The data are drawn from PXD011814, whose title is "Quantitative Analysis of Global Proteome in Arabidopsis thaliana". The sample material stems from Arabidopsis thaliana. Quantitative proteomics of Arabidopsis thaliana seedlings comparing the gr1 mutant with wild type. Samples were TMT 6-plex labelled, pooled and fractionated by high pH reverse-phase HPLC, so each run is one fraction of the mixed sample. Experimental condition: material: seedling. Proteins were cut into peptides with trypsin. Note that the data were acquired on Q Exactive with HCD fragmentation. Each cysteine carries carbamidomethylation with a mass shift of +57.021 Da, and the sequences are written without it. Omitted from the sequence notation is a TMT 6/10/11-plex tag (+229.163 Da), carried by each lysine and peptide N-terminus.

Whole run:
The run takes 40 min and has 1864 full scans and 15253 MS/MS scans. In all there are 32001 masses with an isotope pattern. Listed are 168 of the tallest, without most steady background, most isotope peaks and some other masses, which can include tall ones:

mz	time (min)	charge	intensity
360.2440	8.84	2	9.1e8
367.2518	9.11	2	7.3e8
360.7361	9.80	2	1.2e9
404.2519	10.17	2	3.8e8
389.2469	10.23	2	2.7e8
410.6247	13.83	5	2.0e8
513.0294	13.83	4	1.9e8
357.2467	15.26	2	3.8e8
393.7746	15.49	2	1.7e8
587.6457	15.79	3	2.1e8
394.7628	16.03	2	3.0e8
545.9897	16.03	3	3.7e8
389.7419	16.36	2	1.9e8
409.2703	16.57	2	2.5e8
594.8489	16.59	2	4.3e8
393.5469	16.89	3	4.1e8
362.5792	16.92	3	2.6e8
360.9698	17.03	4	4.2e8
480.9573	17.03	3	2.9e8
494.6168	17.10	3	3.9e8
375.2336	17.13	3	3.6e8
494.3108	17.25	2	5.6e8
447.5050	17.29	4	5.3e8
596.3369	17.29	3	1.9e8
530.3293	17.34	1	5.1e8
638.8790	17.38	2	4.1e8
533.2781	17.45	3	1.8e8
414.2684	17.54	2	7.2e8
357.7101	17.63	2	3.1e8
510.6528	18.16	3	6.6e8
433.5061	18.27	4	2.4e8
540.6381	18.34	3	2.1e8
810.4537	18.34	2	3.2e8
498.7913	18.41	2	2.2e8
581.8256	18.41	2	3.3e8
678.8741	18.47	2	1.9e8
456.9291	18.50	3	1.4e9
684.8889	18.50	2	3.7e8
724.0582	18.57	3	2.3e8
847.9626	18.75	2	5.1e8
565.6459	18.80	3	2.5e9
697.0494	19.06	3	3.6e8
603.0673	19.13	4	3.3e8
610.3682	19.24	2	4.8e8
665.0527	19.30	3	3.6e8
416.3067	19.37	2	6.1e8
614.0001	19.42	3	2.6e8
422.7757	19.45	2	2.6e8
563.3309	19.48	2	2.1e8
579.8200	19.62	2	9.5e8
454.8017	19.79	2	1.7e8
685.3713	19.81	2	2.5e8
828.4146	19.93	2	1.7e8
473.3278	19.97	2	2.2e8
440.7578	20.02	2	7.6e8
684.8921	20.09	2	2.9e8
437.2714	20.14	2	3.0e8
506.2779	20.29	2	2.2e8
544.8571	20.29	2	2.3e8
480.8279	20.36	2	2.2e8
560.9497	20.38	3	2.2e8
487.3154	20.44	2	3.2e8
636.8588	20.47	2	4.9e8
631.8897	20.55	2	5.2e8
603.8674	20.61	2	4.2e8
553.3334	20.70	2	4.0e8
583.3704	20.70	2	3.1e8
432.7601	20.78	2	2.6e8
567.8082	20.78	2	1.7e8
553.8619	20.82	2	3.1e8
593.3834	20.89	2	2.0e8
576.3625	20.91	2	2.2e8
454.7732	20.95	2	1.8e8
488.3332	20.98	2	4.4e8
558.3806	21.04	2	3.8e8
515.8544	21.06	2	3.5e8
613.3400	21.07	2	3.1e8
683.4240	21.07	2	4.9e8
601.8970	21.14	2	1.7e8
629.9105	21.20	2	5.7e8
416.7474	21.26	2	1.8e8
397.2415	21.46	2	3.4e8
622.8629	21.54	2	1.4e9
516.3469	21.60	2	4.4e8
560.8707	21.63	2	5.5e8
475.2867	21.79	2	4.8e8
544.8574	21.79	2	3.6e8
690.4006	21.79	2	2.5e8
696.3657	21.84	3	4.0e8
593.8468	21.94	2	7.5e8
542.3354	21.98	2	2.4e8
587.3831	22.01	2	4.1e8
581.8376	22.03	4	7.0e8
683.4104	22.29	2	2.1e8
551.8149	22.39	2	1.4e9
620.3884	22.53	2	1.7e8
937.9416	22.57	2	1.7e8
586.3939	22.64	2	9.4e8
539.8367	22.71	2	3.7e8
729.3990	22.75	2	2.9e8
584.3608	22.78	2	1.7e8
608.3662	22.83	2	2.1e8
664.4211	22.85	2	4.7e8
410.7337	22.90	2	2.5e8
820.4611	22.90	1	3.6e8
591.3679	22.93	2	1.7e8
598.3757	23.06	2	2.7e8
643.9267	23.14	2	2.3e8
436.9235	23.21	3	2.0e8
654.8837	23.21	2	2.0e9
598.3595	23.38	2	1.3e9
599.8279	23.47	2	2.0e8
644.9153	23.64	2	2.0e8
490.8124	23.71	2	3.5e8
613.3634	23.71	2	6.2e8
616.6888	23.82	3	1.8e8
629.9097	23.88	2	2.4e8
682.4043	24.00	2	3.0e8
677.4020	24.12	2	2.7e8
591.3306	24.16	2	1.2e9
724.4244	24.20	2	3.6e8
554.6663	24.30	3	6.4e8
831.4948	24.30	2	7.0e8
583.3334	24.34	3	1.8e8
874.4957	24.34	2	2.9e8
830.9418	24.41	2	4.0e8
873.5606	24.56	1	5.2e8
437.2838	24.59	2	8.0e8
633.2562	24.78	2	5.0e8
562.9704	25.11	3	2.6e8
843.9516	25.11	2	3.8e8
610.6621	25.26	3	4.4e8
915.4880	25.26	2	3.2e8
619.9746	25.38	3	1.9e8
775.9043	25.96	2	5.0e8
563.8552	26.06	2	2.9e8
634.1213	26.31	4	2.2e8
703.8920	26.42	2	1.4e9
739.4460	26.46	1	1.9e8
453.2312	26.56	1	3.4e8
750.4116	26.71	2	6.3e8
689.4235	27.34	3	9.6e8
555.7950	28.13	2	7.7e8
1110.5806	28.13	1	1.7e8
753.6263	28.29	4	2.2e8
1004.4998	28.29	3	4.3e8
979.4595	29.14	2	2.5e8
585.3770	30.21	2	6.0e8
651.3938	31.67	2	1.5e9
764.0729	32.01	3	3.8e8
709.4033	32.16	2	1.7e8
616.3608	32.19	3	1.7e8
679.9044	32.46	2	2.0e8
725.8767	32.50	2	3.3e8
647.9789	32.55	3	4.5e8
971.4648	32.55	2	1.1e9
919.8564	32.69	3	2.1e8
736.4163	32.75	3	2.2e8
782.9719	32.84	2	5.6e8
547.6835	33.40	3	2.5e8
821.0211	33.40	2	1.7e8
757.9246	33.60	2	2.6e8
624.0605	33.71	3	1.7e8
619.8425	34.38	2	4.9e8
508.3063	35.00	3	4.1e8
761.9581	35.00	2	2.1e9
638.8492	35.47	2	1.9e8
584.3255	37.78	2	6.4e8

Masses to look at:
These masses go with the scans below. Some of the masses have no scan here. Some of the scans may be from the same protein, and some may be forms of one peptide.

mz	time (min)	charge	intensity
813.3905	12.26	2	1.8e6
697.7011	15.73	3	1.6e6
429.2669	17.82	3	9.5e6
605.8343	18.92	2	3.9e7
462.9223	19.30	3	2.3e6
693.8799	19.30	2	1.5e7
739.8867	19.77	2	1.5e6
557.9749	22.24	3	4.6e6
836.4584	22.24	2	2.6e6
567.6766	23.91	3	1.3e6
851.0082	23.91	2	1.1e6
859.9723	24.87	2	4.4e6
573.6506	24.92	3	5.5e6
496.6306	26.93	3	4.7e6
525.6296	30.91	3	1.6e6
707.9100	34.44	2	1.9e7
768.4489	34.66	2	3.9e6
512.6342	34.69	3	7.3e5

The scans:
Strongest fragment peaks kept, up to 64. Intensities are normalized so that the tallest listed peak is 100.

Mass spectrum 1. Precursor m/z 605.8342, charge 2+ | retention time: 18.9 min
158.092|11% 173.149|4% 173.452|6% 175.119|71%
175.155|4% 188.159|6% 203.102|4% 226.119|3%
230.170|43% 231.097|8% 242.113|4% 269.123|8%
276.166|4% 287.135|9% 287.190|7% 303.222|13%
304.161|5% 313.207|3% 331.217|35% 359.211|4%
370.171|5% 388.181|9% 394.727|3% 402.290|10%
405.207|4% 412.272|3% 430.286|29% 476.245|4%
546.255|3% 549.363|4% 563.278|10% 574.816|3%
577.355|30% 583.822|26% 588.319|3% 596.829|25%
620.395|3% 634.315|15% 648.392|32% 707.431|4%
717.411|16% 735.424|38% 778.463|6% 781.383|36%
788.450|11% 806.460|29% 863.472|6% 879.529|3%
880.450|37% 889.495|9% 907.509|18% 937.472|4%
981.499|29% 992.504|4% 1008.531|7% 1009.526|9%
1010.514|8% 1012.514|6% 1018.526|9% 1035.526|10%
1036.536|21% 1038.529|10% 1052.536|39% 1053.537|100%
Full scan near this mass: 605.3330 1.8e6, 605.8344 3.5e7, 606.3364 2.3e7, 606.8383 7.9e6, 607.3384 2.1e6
Assignments:
y1	175.12
intact tag	230.17
b5	735.42
y8	880.45
y7	781.38
b1	331.22
b4	648.39
b3	577.36
b2	430.29
b6	806.46
precursor-H2O²⁺	596.83
b7	907.51
b5-H2O	717.41
y6	634.32
a1	303.22
y1-NH3	158.09
b6-H2O	788.45
y5	563.28
a2	402.29
y2-NH3	287.14
y3-NH3	388.18
b7-H2O	889.50
int(TE)	231.10
a6	778.46
y2	304.16
y4	476.25
a5	707.43
a3	549.36
int(TE-CO)	203.10
y3	405.21
b2-H2O	412.27
y5-NH3	546.26
a4	620.40
Candidates, best first:
1) TVFASATER, 0.99
From: Proteasome subunit beta type-1 (PBF1, P42742)

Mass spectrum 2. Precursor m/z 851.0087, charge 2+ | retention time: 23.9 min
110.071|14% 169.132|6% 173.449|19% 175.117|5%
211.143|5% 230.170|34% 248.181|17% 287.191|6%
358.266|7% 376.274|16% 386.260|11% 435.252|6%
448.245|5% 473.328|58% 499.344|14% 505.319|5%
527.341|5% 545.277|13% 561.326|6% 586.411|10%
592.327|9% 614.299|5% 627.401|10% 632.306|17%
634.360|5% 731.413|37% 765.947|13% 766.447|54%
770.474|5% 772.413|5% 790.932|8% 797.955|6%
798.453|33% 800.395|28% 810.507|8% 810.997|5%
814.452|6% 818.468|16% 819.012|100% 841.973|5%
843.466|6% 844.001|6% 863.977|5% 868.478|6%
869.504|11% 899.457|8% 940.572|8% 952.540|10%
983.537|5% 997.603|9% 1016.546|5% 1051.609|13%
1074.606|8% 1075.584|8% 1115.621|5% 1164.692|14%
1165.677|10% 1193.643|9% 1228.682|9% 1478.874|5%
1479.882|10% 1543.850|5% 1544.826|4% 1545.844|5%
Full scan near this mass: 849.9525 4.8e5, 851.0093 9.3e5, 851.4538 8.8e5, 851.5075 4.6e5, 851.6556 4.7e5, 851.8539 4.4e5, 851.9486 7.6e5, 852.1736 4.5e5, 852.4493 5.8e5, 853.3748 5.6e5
Assignments:
precursor-CH4SO²⁺	819.01
y2	473.33
intact tag	230.17
y1	376.27
b10-CH4SO	1164.69
b3	499.34
b9-CH4SO	1051.61
b7	869.50
b2	386.26
y3	586.41
b4	627.40
b8-CH4SO	952.54
b10	1228.68
y8	1074.61
a2	358.27
b1	287.19
b8	1016.55
Candidates, best first:
1) GVLQGNAM[+15.9949]VLPK, 0.99
From: 12S seed storage protein CRC (CRC, Q96318)

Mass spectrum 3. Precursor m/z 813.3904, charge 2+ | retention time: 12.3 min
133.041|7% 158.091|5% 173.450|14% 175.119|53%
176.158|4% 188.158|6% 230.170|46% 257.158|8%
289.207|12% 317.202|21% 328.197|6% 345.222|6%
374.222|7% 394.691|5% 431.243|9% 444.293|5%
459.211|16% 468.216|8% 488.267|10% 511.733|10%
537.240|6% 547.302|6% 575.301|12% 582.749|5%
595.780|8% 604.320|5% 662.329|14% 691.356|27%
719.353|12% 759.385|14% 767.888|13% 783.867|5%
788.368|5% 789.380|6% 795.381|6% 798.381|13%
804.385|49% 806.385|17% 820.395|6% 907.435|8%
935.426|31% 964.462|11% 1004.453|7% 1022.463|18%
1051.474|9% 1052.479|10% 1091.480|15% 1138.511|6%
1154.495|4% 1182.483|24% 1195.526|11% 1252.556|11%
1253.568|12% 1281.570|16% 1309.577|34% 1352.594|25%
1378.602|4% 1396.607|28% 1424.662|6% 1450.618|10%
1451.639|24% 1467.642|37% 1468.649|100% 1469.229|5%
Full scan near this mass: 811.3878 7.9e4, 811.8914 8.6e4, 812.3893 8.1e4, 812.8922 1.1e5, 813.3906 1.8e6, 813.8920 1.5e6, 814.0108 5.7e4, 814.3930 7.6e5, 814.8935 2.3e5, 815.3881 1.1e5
Assignments:
y1	175.12
precursor-H2O²⁺	804.39
intact tag	230.17
y14	1309.58
b9	935.43
y6	691.36
b13	1352.59
b14	1451.64
b11	1182.48
b1	317.20
b10	1022.46
b8	806.39
b12	1281.57
b6	662.33
b7	719.35
a1	289.21
a12	1253.57
b5	575.30
y9	964.46
y13	1252.56
y12	1195.53
y10+i	1052.48
b4	488.27
y10	1051.47
b3	431.24
y2-NH3	257.16
y8	907.44
imm C(cam)	133.04
b2	374.22
b10-H2O	1004.45
y3-NH3	328.20
y7	820.40
y11	1138.51
y3	345.22
a5	547.30
y1-NH3	158.09
y4	444.29
y5	604.32
b8-H2O	788.37
a11	1154.50
Candidates, best first:
1) SGGGSSGSESCVAVR, 0.99
From: Lycopene epsilon cyclase, chloroplastic (LUT2, Q38932)

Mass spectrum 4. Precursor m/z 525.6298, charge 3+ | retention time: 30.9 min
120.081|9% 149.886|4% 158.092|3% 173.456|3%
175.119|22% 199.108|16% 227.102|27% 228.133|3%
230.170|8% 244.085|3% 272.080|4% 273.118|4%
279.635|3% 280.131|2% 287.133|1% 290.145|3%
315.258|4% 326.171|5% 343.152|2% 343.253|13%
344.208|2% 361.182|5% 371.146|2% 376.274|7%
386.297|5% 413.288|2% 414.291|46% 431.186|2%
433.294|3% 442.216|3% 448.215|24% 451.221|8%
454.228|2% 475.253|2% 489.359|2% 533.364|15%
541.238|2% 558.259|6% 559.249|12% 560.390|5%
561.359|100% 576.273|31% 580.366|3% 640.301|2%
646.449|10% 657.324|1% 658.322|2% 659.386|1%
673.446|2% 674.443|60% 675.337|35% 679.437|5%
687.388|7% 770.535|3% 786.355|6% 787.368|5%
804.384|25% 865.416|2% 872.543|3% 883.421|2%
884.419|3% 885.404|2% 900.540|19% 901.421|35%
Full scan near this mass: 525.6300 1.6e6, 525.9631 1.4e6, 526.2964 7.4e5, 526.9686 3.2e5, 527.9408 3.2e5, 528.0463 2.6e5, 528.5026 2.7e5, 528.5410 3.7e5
Assignments:
b3	561.36
b4	674.44
b2	414.29
y6	675.34
y5	576.27
int(PE)	227.10
y7	804.38
y4	448.22
y1	175.12
b6	900.54
int(PE-CO)	199.11
a3	533.36
b1	343.25
y5-NH3	559.25
a4	646.45
imm F	120.08
intact tag	230.17
y8²⁺	451.22
y5-H2O	558.26
y3	361.18
int(PEV)	326.17
a2	386.30
a1	315.26
y2-NH3	273.12
y8-H2O²⁺	442.22
a6	872.54
y5-H2O²⁺	279.64
int(VQ)	228.13
y1-NH3	158.09
y2	290.15
int(PEVQ)	454.23
y4-NH3	431.19
y8-H2O	883.42
int(QSA)	287.13
y6-H2O	657.32
Candidates, best first:
1) LAFLPEVQSADR, 0.99
From: Translocon Sec61/SecY plug domain-containing protein (AN1_LOCUS2975, A0A654EF34)

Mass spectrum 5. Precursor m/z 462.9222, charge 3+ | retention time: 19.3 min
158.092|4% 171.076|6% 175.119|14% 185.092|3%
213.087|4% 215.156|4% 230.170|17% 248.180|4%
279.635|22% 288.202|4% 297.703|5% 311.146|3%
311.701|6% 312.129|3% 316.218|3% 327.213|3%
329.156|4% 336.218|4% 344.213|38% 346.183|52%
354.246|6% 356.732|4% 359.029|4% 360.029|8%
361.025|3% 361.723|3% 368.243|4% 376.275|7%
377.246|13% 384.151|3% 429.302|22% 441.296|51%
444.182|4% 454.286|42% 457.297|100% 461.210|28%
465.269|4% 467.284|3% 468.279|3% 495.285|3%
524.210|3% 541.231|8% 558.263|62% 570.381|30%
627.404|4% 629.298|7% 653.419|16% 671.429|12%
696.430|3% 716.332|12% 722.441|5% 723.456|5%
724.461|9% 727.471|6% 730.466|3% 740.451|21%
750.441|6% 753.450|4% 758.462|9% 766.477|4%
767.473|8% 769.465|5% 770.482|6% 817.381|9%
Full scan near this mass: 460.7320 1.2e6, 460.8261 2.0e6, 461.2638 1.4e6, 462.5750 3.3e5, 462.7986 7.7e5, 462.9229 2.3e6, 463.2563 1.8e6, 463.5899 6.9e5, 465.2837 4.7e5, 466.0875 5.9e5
Assignments:
b2	457.30
y5	558.26
y3	346.18
b1	344.21
b3	570.38
y4	461.21
y5²⁺	279.64
a2	429.30
b5-H2O	740.45
intact tag	230.17
b4-H2O	653.42
y1	175.12
y7	716.33
b4	671.43
y8	817.38
b5	758.46
y5-NH3	541.23
y6	629.30
int(PD)	213.09
y3-NH3	329.16
y1-NH3	158.09
y4-NH3	444.18
a1	316.22
int(PD-CO)	185.09
int(PDGN)	384.15
a5	730.47
Candidates, best first:
1) NILTSAPDGNR, 0.99
From: Alternative NAD(P)H-ubiquinone oxidoreductase C1, chloroplastic/mitochondrial (NDC1, Q8GXR9)

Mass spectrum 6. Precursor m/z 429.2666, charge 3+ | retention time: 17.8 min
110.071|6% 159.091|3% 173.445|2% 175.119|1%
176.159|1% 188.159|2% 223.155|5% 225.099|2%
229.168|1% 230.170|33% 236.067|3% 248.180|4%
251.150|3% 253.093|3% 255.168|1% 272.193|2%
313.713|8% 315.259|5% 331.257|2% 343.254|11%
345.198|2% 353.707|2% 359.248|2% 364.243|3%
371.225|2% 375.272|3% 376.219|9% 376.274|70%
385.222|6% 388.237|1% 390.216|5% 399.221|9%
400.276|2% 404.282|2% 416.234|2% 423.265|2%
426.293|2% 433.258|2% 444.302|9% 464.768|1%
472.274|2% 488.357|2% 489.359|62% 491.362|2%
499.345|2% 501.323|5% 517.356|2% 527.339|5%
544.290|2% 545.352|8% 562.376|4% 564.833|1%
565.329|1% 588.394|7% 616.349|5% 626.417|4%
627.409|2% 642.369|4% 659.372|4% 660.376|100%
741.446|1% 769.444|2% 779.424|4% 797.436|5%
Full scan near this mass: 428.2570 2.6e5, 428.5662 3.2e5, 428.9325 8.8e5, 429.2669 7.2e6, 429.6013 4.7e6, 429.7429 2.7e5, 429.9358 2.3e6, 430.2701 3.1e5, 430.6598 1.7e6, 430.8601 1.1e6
Assignments:
b4	660.38
y1	376.27
y2	489.36
intact tag	230.17
b1	343.25
b2	444.30
b5²⁺	399.22
y3²⁺	313.71
b3	545.35
imm H	110.07
b5	797.44
a1	315.26
b5-H2O²⁺	390.22
b3-H2O	527.34
int(HL-CO)	223.16
y3	626.42
b4-H2O	642.37
b5-H2O	779.42
int(HL)	251.15
int(DH)	253.09
a5	769.44
precursor-H2O³⁺	423.27
b2-H2O	426.29
int(DH-CO)	225.10
y6²⁺	472.27
y1-NH3	359.25
a3	517.36
y4²⁺	371.23
y4	741.45
Candidates, best first:
1) LTTDHLK, 0.70
2) LTTDHIK, 0.30
From: Cytochrome P450 71B7 (CYP71B7, Q96514) (or a close relative)

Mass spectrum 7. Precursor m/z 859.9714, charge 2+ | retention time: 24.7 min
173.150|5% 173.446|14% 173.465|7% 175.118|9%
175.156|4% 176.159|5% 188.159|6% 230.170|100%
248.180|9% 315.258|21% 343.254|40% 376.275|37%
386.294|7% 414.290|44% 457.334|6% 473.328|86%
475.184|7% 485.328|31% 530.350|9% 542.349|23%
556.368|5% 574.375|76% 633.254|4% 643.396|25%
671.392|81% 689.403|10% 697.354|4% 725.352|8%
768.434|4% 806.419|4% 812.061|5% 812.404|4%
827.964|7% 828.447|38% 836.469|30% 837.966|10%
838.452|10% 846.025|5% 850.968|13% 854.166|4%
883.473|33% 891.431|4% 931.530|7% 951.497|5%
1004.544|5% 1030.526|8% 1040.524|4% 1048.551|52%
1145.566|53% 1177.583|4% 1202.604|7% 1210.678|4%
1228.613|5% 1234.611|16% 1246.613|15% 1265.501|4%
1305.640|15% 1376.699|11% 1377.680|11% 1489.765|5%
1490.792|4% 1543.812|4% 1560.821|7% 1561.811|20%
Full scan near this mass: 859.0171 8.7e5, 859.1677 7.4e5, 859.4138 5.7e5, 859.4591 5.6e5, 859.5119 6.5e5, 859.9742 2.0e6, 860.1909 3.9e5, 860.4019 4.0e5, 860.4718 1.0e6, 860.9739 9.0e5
Assignments:
intact tag	230.17
y2	473.33
b5	671.39
y3	574.38
b9	1145.57
y7	1048.55
b2	414.29
b1	343.25
y1	376.28
b7	883.47
b3	485.33
y5	836.47
a5	643.40
b4	542.35
a1	315.26
y9	1234.61
y10	1305.64
b10	1246.61
precursor-H2O²⁺	850.97
y4	689.40
int(PDFD)	475.18
a2	386.29
a3	457.33
y3-H2O	556.37
b10-H2O	1228.61
y6	951.50
y8	1177.58
Candidates, best first:
1) LAAGEPDFDTPK, 0.99
From: Bifunctional aspartate aminotransferase and glutamate/aspartate-prephenate aminotransferase (PAT, Q9SIE1)

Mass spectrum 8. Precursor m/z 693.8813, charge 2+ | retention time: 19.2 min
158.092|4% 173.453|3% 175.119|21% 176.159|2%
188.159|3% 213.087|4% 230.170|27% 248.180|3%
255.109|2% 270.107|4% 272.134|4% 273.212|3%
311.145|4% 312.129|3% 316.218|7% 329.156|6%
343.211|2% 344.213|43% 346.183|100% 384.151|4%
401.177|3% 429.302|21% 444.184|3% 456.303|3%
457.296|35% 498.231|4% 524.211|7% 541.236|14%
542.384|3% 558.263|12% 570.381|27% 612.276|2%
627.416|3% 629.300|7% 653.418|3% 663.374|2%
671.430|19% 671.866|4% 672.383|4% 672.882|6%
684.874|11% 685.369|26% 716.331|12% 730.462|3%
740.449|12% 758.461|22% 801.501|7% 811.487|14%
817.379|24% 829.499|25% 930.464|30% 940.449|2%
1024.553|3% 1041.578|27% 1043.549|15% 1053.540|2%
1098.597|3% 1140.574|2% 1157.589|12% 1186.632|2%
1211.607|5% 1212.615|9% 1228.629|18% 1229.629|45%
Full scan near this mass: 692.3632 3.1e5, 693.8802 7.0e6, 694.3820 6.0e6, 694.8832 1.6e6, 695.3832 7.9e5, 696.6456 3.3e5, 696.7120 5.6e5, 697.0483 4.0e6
Same neutral mass as scan 5, at another charge and at about the same time. Shared peaks include that scan's b4, b5, y1, y3, y5, y6, y7 and y8.
Assignments:
y3	346.18
b1	344.21
b2	457.30
y9	930.46
b8	1041.58
intact tag	230.17
b3	570.38
precursor-NH3²⁺	685.37
b6	829.50
y8	817.38
b5	758.46
y1	175.12
a2	429.30
b4	671.43
y10	1043.55
y5-NH3	541.24
b6-H2O	811.49
b5-H2O	740.45
y7	716.33
y5	558.26
precursor-H2O²⁺	684.87
y6	629.30
a1	316.22
a6	801.50
y3-NH3	329.16
y1-NH3	158.09
y2-NH3	272.13
int(PDGN)	384.15
int(PD)	213.09
int(PDG)	270.11
b4-H2O	653.42
a3	542.38
a5	730.46
b8-NH3	1024.55
b9	1098.60
y4-NH3	444.18
y6-NH3	612.28
Candidates, best first:
1) NILTSAPDGNR, 0.99
From: Alternative NAD(P)H-ubiquinone oxidoreductase C1, chloroplastic/mitochondrial (NDC1, Q8GXR9)

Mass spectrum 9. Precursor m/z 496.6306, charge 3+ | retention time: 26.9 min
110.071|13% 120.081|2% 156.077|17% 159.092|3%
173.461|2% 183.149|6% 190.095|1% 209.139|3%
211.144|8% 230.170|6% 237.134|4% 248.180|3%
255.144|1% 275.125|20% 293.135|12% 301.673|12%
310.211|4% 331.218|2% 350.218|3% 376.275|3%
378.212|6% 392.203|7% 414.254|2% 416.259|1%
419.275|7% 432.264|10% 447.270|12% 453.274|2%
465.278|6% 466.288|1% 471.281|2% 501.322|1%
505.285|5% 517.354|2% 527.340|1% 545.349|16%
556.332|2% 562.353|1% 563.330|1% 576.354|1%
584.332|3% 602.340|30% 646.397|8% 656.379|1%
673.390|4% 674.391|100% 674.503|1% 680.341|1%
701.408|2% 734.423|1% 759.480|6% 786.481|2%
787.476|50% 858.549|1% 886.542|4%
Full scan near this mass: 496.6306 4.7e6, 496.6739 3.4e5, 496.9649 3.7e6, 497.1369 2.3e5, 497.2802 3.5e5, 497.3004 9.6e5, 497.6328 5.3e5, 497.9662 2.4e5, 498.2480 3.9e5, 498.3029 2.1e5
Assignments:
b4	674.39
b5	787.48
y5	602.34
y2-H2O	275.13
y1	156.08
b3	545.35
imm H	110.07
y5²⁺	301.67
int(PLVH)	447.27
y2	293.14
b2	432.26
a4	646.40
int(PL)	211.14
y3	392.20
a5	759.48
intact tag	230.17
int(PL-CO)	183.15
y4	505.29
int(VH)	237.13
int(LVP)	310.21
b6	886.54
int(LVH)	350.22
int(VH-CO)	209.14
b1	331.22
a3	517.35
y6	701.41
b2-H2O	414.25
b3-H2O	527.34
b4-H2O	656.38
a6	858.55
Candidates, best first:
1) TTLELVPLVHH, 0.99
From: Cytochrome P450 71B7 (CYP71B7, Q96514)

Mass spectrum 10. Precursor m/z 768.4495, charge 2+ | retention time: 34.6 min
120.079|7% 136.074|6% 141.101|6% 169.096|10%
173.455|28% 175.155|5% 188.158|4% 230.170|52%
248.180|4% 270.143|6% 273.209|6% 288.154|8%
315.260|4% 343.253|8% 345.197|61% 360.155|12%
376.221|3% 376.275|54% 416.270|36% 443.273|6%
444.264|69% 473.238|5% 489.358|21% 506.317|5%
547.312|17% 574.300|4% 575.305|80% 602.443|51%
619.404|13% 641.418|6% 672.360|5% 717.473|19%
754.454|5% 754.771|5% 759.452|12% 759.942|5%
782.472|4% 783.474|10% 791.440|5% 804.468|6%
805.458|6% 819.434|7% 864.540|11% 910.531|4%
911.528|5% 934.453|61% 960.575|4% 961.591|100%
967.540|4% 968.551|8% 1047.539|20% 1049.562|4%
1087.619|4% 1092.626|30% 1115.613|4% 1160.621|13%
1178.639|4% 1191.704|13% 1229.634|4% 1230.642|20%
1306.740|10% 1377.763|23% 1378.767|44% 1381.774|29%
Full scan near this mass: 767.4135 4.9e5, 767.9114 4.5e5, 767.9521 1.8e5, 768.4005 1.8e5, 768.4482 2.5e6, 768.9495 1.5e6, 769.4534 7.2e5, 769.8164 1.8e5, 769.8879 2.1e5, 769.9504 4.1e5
Assignments:
y6	961.59
b3	575.31
b2	444.26
b1	345.20
b6	934.45
y1	376.28
intact tag	230.17
y3	602.44
a2	416.27
y7	1092.63
y2	489.36
b7	1047.54
y4	717.47
a3	547.31
b8	1160.62
y8	1191.70
int(PFD)	360.16
precursor-H2O²⁺	759.45
y5	864.54
imm F	120.08
b5	819.43
precursor-NH3²⁺	759.94
int(PFDL)	473.24
b4	672.36
Candidates, best first:
1) DVMPFDLLK, 0.99
From: Lycopene epsilon cyclase, chloroplastic (LUT2, Q38932)

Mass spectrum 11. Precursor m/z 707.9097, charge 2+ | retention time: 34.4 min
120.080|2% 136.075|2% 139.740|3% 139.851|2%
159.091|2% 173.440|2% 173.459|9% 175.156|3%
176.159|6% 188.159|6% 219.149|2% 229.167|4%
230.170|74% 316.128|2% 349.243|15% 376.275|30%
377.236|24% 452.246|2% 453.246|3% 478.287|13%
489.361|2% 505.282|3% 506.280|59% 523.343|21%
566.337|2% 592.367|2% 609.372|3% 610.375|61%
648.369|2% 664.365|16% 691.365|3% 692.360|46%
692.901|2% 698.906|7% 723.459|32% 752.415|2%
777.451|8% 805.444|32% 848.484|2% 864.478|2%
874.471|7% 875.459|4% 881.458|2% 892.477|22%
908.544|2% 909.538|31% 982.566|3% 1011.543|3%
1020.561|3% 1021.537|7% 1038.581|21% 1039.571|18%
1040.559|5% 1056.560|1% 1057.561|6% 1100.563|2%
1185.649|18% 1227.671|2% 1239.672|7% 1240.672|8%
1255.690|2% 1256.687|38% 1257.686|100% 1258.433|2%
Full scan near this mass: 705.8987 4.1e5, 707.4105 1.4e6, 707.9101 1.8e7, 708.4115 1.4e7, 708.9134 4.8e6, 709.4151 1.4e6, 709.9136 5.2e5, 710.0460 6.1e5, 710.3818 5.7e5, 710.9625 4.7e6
Assignments:
intact tag	230.17
y3	610.38
b2	506.28
b3	692.36
y4	723.46
b4	805.44
y5	909.54
y1	376.28
b1	377.24
b5	892.48
y6	1038.58
y2	523.34
a3	664.37
a1	349.24
a2	478.29
a4	777.45
precursor-H2O²⁺	698.91
b6-H2O	1021.54
b5-H2O	874.47
y6-H2O	1020.56
int(EW)	316.13
imm W	159.09
a5	864.48
imm F	120.08
y3-H2O	592.37
Candidates, best first:
1) FEWISFK, 0.99
From: 12S seed storage protein CRC (CRC, Q96318) (or a close relative)

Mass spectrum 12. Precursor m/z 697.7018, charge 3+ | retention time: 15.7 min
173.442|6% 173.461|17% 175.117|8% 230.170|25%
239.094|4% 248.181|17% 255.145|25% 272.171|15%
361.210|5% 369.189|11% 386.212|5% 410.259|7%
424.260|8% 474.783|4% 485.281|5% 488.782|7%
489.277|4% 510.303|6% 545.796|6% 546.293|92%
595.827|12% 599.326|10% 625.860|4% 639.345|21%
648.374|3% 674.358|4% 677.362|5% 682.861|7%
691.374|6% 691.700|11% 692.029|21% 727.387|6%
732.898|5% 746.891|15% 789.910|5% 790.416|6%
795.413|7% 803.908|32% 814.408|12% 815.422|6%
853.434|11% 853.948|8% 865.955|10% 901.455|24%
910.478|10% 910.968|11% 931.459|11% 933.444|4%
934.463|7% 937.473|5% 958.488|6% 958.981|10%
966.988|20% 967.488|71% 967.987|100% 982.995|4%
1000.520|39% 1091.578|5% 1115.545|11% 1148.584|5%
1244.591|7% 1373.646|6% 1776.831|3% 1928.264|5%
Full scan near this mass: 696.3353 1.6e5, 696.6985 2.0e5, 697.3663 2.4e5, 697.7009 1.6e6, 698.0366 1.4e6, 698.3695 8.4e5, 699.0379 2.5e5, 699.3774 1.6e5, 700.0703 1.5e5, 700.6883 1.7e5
Assignments:
b5²⁺	546.29
y9	1000.52
b10²⁺	803.91
intact tag	230.17
y2-NH3	255.15
y8	901.46
precursor-NH3³⁺	692.03
b7²⁺	639.35
y2	272.17
b9²⁺	746.89
y7	814.41
b6²⁺	595.83
y3-NH3	369.19
precursor-H2O³⁺	691.70
y10	1115.55
b11²⁺	853.43
b12²⁺	910.48
y5	599.33
y13²⁺	865.96
b13²⁺	958.98
y1	175.12
b3²⁺	424.26
b8²⁺	682.86
y11	1244.59
b4²⁺	488.78
b10-NH3²⁺	795.41
y6	727.39
y12	1373.65
y3	386.21
b1	361.21
y4	485.28
b5	1091.58
b8-NH3²⁺	674.36
Candidates, best first:
1) MKEEDVSSQNVNPR, 0.99
From: Uncharacterized protein (AN1_LOCUS1855, A0A654EBN1)

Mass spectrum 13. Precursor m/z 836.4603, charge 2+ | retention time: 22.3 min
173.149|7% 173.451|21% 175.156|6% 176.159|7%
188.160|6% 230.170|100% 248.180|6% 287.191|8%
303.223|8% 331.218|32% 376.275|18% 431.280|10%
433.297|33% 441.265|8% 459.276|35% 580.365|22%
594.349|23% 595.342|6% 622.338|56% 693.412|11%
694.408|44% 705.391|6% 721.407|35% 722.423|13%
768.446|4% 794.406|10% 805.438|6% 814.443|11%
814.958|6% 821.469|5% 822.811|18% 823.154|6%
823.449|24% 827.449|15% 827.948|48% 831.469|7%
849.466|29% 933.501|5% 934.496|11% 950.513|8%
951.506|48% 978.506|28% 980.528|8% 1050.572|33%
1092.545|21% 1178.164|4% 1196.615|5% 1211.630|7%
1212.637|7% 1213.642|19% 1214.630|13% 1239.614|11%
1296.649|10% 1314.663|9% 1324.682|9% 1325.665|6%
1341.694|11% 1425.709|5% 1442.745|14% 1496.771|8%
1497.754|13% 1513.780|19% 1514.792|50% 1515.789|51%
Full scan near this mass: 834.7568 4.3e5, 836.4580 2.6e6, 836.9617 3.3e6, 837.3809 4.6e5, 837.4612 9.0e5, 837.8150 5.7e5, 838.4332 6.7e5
Assignments:
intact tag	230.17
b3	622.34
precursor-NH3²⁺	827.95
y6	951.51
y4	694.41
b4	721.41
b2	459.28
y7	1050.57
y2	433.30
b1	331.22
b5	849.47
b6	978.51
y5	823.45
a3	594.35
y3	580.37
b7	1092.55
y8	1213.64
y1	376.28
precursor-H2O²⁺	827.45
b8	1239.61
a4	693.41
y9	1341.69
a2	431.28
b9	1296.65
y9-NH3	1324.68
a6	950.51
a1	303.22
b2-H2O	441.27
a8+i	1212.64
a8	1211.63
y5-H2O	805.44
y8-NH3	1196.62
a5	821.47
y6-H2O	933.50
Candidates, best first:
1) TQYVQENFGK, 0.99
From: Caffeoylshikimate esterase (CSE, Q9C942)

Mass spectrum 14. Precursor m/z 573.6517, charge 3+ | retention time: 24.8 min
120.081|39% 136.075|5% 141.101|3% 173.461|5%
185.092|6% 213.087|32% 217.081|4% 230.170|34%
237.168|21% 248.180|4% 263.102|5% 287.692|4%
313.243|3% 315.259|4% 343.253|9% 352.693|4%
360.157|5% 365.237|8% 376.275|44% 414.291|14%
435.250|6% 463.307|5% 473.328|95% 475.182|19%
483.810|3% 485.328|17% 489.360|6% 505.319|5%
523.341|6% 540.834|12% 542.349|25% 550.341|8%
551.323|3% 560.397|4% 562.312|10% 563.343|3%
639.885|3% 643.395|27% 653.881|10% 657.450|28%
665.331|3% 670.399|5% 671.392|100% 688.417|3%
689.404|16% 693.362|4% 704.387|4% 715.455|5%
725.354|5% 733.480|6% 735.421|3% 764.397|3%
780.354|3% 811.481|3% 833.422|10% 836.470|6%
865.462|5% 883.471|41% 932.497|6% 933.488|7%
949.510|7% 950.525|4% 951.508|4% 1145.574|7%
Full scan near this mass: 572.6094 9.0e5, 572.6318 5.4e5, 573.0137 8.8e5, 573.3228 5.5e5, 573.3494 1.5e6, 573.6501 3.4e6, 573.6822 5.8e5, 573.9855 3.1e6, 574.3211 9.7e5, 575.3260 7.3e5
Same neutral mass as scan 7, at another charge and at about the same time. Recurring here: scan 7's b4, b5, b7, b9, y1, y2, y4 and y5.
Assignments:
b5	671.39
y2	473.33
y1	376.28
b7	883.47
imm F	120.08
intact tag	230.17
int(PD)	213.09
a5	643.40
b4	542.35
y2²⁺	237.17
int(PDFD)	475.18
b3	485.33
y4	689.40
b2	414.29
b1	343.25
b9	1145.57
y6-H2O	933.49
y5	836.47
int(PD-CO)	185.09
int(DF)	263.10
b7-H2O	865.46
int(PDF)	360.16
a1	315.26
int(DT)	217.08
y3²⁺	287.69
Candidates, best first:
1) LAAGEPDFDTPK, 0.99
From: Bifunctional aspartate aminotransferase and glutamate/aspartate-prephenate aminotransferase (PAT, Q9SIE1)

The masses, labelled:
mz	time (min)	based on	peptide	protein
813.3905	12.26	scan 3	SGGGSSGSESCVAVR	LUT2
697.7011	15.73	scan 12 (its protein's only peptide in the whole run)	MKEEDVSSQNVNPR	Uncharacterized protein (A0A654EBN1) (rests on one peptide)
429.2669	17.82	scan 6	LTTDHLK (I or L uncertain)	CYP71B7 (or a close relative)
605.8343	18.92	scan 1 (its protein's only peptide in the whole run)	TVFASATER	PBF1 (rests on one peptide)
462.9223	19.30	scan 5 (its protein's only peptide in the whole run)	NILTSAPDGNR	NDC1 (rests on one peptide)
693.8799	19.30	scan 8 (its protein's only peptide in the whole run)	NILTSAPDGNR	NDC1 (rests on one peptide)
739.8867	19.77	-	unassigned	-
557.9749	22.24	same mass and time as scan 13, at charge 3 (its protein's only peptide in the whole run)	TQYVQENFGK	CSE (rests on one peptide)
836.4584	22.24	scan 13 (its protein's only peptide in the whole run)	TQYVQENFGK	CSE (rests on one peptide)
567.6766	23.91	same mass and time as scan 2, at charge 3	GVLQGNAM[+15.9949]VLPK	CRC
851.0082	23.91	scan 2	GVLQGNAM[+15.9949]VLPK	CRC
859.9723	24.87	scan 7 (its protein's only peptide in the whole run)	LAAGEPDFDTPK	PAT (rests on one peptide)
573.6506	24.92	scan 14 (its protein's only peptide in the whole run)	LAAGEPDFDTPK	PAT (rests on one peptide)
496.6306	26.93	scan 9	TTLELVPLVHH	CYP71B7
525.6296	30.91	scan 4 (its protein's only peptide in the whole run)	LAFLPEVQSADR	Translocon Sec61/SecY plug domain-containing protein (A0A654EF34) (rests on one peptide)
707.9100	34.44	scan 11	FEWISFK	CRC (or a close relative)
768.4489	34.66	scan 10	DVMPFDLLK	LUT2
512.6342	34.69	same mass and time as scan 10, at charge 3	DVMPFDLLK	LUT2

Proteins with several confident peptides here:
- Scans 2 and 11: 2 peptides of 12S seed storage protein CRC (CRC, Q96318). These scans cover residues 385-396 and 452-458 of its 524 residues. 1 of the peptides could also come from a close relative.
- Scans 3 and 10: 2 peptides of Lycopene epsilon cyclase, chloroplastic (LUT2, Q38932). These scans cover residues 47-61 and 328-336 of its 524 residues.
- Scans 6 and 9: 2 peptides of Cytochrome P450 71B7 (CYP71B7, Q96514). These scans cover residues 291-297 and 494-504 of its 504 residues. 1 of the peptides could also come from a close relative.